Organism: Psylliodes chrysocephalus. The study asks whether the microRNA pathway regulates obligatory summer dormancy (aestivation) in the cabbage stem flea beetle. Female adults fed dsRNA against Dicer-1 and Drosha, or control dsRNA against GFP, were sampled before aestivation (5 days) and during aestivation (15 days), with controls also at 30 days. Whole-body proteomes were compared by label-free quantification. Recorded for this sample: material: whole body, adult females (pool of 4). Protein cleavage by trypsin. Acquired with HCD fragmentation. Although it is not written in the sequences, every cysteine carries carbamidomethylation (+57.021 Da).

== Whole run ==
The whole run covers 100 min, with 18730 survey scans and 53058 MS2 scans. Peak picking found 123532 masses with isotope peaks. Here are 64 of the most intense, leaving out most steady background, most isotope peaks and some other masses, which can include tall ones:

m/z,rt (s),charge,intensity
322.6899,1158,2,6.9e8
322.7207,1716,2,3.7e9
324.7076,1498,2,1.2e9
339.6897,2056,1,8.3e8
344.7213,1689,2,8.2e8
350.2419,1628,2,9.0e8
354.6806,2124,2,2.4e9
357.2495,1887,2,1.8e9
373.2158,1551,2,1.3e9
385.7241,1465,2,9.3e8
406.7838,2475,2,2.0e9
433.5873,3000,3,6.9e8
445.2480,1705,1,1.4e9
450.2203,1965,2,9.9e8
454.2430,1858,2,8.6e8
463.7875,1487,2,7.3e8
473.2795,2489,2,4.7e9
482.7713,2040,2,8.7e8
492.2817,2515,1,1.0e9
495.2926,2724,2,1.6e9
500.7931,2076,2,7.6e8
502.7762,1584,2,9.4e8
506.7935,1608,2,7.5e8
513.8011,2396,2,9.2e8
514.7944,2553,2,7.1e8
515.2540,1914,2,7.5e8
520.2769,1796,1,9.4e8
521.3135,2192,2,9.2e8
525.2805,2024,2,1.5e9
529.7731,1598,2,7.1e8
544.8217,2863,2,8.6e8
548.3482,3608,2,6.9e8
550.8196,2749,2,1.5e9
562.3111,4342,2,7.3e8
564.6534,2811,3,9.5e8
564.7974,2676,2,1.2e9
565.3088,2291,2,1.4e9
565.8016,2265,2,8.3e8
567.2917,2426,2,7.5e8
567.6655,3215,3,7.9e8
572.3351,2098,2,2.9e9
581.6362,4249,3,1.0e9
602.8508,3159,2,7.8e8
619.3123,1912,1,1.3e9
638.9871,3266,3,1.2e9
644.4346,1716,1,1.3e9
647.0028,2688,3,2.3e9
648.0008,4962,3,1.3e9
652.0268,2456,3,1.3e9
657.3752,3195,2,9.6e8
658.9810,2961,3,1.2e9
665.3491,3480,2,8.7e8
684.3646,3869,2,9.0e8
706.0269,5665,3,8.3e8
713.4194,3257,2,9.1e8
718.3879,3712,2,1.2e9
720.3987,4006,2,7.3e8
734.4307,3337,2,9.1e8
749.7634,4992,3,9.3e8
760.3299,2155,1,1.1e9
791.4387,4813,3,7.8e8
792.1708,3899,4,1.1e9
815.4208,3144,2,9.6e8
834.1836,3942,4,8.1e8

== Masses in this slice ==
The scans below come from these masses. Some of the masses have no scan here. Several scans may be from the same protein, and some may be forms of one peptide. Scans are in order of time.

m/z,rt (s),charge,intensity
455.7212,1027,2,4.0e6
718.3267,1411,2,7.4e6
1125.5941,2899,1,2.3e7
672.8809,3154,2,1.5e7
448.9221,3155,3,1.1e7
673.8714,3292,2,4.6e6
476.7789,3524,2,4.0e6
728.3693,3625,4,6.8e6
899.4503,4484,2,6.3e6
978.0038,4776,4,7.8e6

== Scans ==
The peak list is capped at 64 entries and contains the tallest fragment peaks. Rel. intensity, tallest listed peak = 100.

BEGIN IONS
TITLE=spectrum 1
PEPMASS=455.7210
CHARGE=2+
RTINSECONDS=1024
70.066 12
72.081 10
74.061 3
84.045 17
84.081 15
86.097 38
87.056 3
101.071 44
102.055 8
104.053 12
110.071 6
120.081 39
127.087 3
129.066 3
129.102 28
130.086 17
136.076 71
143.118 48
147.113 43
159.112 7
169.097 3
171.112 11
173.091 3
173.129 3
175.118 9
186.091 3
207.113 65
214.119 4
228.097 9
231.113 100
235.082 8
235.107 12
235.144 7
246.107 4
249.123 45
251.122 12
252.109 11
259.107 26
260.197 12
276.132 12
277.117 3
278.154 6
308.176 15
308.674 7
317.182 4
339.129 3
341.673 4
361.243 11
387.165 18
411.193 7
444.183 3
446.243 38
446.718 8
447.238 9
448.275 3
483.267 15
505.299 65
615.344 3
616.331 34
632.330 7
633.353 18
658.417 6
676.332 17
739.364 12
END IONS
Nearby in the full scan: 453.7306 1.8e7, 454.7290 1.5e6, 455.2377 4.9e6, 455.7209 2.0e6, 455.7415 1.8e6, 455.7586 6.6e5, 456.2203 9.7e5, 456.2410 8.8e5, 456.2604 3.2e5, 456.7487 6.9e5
Assignments:
147.113  y1 +K
278.154  y2 +M
446.243  y4 +PA
676.332  y6 +TE
235.107  b2 +AY
129.102  y1-H2O
130.086  y1-NH3
411.193  y7-H2O++
207.113  a2
446.718  prec-H2O++
70.066  imm(P)
74.061  imm(T)
84.045  imm(E-H2O)
84.081  imm(K-NH3)
102.055  imm(E)
104.053  imm(M)
136.076  imm(Y)
Proposed peptide: AYTEPAMK (confidence 0.45)

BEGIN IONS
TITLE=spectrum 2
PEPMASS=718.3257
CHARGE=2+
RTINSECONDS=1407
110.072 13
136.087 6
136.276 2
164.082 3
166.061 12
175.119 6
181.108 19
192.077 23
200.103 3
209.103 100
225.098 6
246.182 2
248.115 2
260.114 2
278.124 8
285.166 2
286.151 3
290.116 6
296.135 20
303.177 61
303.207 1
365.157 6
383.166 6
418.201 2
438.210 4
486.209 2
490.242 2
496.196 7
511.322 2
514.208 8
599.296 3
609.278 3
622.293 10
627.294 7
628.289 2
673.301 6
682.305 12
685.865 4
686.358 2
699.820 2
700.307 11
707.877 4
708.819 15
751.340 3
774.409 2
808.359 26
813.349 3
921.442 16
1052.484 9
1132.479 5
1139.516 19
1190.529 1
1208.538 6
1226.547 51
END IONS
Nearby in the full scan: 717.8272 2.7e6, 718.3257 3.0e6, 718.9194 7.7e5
Assignments:
175.119  y1 +R
1190.529  y10
627.294  b6-NH3
708.819  prec-H2O++
Proposed peptide: FPEGGREDEWGR via the M+1 peak (confidence 0.40)

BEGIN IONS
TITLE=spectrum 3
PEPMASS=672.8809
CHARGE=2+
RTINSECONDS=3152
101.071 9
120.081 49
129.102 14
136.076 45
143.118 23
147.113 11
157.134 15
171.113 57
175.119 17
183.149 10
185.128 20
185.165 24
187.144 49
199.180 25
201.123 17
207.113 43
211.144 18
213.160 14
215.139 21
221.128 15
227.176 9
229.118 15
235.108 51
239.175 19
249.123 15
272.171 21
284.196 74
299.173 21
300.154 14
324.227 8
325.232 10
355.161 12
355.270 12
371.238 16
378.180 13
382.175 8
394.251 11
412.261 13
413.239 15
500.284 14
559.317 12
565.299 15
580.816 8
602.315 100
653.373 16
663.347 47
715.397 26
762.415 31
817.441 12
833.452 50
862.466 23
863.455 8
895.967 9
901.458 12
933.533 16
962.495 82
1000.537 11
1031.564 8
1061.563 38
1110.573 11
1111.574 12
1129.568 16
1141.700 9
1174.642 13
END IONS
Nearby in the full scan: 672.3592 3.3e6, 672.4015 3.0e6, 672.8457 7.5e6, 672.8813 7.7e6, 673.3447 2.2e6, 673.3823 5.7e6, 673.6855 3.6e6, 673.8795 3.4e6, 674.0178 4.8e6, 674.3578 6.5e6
Assignments:
175.119  y1 +R
272.171  y2 +P
371.238  y3 +V
500.284  y4 +E
663.347  y5 +Y
762.415  y6 +V
833.452  y7 +A
962.495  y8 +E
1061.563  y9 +V
1174.642  y10 +L
171.113  b2 +VA
284.196  b3 +L
143.118  a2
300.154  internal-VEA
413.239  internal-ALVE
136.076  imm(Y)
Proposed peptide: VALVEAVYEVPR (confidence 0.99)

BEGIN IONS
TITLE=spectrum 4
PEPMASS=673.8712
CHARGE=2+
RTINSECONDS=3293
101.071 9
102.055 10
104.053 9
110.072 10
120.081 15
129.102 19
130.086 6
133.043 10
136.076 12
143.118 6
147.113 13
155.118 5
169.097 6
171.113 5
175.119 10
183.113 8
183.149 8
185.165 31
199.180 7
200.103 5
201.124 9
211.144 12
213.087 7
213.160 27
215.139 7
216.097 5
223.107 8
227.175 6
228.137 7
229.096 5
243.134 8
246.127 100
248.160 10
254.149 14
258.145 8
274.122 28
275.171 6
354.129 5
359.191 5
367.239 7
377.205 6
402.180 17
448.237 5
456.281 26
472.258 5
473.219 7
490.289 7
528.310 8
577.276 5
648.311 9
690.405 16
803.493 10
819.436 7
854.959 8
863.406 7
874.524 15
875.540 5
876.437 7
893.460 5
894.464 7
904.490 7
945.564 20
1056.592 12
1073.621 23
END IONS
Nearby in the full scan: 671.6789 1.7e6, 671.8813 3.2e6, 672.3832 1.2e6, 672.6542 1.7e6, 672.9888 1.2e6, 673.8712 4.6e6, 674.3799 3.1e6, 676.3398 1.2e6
Assignments:
147.113  y1 +K
248.160  y2 +T
377.205  y3 +E
490.289  y4 +L
690.405  y6 +SL
803.493  y7 +I
874.524  y8 +A
945.564  y9 +A
1073.621  y10 +Q
274.122  b2 +CI
402.180  b3 +Q
473.219  b4 +A
129.102  y1-H2O
130.086  y1-NH3
359.191  y3-H2O
1056.592  y10-NH3
528.310  y10-H2O++
133.043  a1
246.127  a2
183.113  internal-IS-H2O
199.180  internal-LL-CO
200.103  internal-QA
201.124  internal-IS
215.139  internal-LE-CO
227.175  internal-LL
243.134  internal-LE
101.071  imm(Q)
102.055  imm(E)
Proposed peptide: CIQAAISLLETK (confidence 0.99)
Likely also present: GIHCGLLAAMESQAECLR (3+), giving b2 171.113, y1 175.119, y3 448.237, y4 577.276, y5 648.311, y7 863.406

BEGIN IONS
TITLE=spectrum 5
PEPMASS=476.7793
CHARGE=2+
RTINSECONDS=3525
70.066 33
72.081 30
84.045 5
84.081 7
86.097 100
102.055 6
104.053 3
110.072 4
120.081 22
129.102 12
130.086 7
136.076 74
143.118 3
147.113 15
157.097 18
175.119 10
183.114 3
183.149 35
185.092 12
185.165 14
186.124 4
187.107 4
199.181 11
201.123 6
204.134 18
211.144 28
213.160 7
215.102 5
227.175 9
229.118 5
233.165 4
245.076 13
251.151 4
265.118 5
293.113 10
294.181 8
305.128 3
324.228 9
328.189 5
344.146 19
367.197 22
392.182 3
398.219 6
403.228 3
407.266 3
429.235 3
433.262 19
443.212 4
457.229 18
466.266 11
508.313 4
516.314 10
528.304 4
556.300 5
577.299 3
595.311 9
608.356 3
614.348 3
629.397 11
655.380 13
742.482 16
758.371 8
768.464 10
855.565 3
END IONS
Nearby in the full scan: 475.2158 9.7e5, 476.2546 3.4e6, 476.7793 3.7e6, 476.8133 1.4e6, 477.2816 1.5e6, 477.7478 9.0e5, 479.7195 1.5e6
Assignments:
147.113  y1 +K
294.181  y2 +F
407.266  y3 +L
508.313  y4 +T
655.380  y5 +F
768.464  y6 +L
433.262  y7++ +P
185.092  b2 +SP
129.102  y1-H2O
130.086  y1-NH3
157.097  a2
70.066  imm(P)
84.081  imm(K-NH3)
86.097  imm(L/I)
120.081  imm(F)
Proposed peptide: SPLFTLFK (confidence 0.99)
Likely also present: LVDEVIYEVYGK (3+), giving y2 204.134, b2 213.160, b3 328.189, y3 367.197, b4 457.229, y4 466.266, b5 556.300, y5 595.311, y6 758.371

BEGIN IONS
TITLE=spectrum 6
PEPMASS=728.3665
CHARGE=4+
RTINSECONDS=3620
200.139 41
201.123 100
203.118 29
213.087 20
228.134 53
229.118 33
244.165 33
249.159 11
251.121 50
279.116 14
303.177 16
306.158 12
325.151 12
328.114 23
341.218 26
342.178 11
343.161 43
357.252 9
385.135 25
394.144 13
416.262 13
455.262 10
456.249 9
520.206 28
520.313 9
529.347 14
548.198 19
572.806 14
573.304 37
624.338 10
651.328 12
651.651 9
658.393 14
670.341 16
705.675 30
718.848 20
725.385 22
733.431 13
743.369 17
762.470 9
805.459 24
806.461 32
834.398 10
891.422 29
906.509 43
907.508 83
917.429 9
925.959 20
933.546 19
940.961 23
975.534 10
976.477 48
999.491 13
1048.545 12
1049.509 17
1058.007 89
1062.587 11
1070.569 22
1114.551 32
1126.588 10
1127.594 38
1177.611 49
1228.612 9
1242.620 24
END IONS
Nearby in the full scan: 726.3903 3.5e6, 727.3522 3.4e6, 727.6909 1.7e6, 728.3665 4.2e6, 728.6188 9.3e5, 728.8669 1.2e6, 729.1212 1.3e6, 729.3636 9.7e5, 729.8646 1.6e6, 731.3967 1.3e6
Assignments:
624.338  y6
725.385  y7 +T
975.534  y9 +HI
834.398  y15++
891.422  y16++ +N
940.961  y17++ +V
976.477  y18++ +A
651.328  y18+++
1058.007  y19++ +Y
705.675  y19+++
1114.551  y20++ +I
743.369  y20+++
229.118  b2 +DL
343.161  b3 +N
456.249  b4 +L
1049.509  y19-NH3++
325.151  b3-H2O
201.123  a2
341.218  internal-LNL
342.178  internal-NLN
455.262  internal-LNLN
Proposed peptide: DLNLNLIYAVNTHMHADHITGSGYLK (confidence 0.90)

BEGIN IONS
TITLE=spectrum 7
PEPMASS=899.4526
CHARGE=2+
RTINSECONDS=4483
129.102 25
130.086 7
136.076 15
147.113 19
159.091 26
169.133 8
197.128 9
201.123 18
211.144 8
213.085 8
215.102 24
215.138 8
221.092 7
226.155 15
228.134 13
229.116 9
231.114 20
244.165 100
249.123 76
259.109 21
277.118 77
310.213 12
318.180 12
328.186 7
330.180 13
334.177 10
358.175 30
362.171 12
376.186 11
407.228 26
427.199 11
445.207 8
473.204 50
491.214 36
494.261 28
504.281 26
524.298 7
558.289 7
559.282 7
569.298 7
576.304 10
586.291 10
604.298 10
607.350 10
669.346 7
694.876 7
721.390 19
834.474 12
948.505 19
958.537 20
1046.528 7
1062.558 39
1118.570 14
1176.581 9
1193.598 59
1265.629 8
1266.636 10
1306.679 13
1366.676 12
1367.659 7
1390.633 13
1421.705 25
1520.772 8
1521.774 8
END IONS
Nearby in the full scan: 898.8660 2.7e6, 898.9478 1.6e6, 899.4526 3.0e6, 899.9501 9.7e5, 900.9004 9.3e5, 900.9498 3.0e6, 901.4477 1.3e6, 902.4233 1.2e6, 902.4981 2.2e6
Assignments:
147.113  y1 +K
244.165  y2 +P
407.228  y3 +Y
494.261  y4 +S
607.350  y5 +L
721.390  y6 +N
834.474  y7 +L
948.505  y8 +N
1062.558  y9 +N
1193.598  y10 +M
1306.679  y11 +I
1421.705  y12 +D
1520.772  y13 +V
277.118  b2 +EF
376.186  b3 +V
491.214  b4 +D
604.298  b5 +I
129.102  y1-H2O
130.086  y1-NH3
226.155  y2-H2O
1176.581  y10-NH3
259.109  b2-H2O
358.175  b3-H2O
473.204  b4-H2O
586.291  b5-H2O
249.123  a2
576.304  a5
201.123  internal-LS
215.102  internal-VD
228.134  internal-NL
229.116  internal-DI
328.186  internal-VDI
362.171  internal-FVD
136.076  imm(Y)
1521.774  y13 isotope
Proposed peptide: EFVDIMNNLNLSYPK via the M+1 peak (confidence 0.99)

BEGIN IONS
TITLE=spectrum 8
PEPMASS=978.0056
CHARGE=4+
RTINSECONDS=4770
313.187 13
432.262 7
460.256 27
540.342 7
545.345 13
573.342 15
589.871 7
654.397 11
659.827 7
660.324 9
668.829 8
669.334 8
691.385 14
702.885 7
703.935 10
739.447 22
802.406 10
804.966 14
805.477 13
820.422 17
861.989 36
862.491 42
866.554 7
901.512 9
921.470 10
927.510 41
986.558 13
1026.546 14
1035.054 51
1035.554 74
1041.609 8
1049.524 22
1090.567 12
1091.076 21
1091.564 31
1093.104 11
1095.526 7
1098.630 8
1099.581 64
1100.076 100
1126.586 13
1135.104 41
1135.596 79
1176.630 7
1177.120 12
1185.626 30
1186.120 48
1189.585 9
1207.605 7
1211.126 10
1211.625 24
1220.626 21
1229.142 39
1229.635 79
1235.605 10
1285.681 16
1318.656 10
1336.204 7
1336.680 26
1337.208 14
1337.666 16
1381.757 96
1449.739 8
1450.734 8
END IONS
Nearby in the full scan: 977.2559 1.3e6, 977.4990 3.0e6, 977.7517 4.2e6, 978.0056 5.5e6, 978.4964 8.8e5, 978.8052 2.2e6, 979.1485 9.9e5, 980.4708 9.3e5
Assignments:
866.554  y8
540.342  y10++ +GR
589.871  y11++ +V
654.397  y12++ +E
703.935  y13++ +V
739.447  y14++ +A
804.966  y15++ +M
861.989  y16++ +N
927.510  y17++ +M
1035.054  y19++ +NT
1099.581  y20++ +E
1135.104  y21++ +A
1185.626  y22++ +T
1229.142  y23++ +S
1285.681  y24++ +L
1336.204  y25++ +T
820.422  b7
921.470  b8 +T
1049.524  b9 +Q
1235.605  b10 +W
668.829  b11++ +T
1449.739  b12 +L
1026.546  y19-NH3++
1090.567  y20-H2O++
1091.076  y20-NH3++
1126.586  y21-NH3++
1176.630  y22-H2O++
1177.120  y22-NH3++
1220.626  y23-NH3++
802.406  b7-H2O
1318.656  b11-H2O
659.827  b11-H2O++
660.324  b11-NH3++
669.334  b11++ isotope
862.491  y16++ isotope
1035.554  y19++ isotope
1100.076  y20++ isotope
1135.596  y21++ isotope
1186.120  y22++ isotope
1229.635  y23++ isotope
1450.734  b12 isotope
Proposed peptide: VKDYNSITQWTLSTAENTMNMAVEVGRPIATPVIR via the M+3 peak (confidence 0.99)

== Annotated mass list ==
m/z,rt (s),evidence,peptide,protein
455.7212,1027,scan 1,AYTEPAMK (only a guess),"Uncharacterized protein (A0A9P0CQG7), if the peptide is right"
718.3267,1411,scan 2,FPEGGREDEWGR via the M+1 peak (only a guess),"RNA-binding protein spenito (A0A9P0D1K3), if the peptide is right"
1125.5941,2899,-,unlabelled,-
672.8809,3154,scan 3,VALVEAVYEVPR,RNA-binding protein spenito (A0A9P0D1K3)
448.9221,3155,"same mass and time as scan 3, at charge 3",VALVEAVYEVPR,RNA-binding protein spenito (A0A9P0D1K3)
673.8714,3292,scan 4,CIQAAISLLETK,BAG domain-containing protein (A0A9P0GF97)
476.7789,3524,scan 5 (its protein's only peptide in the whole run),SPLFTLFK,SOSS complex subunit A homolog (A0A9P0CXC9) (rests on one peptide)
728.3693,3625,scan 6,DLNLNLIYAVNTHMHADHITGSGYLK,"Persulfide dioxygenase ETHE1, mitochondrial (A0A9P0CHT2)"
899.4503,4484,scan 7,EFVDIMNNLNLSYPK via the M+1 peak,"Persulfide dioxygenase ETHE1, mitochondrial (A0A9P0CHT2)"
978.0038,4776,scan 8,VKDYNSITQWTLSTAENTMNMAVEVGRPIATPVIR via the M+3 peak,Uncharacterized protein (A0A9P0CQG7)

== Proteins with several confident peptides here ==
- Scans 6 and 7: 2 peptides of Persulfide dioxygenase ETHE1, mitochondrial (PSYICH_LOCUS4897, A0A9P0CHT2). These scans cover residues 76-101 and 229-243 of its 281 residues.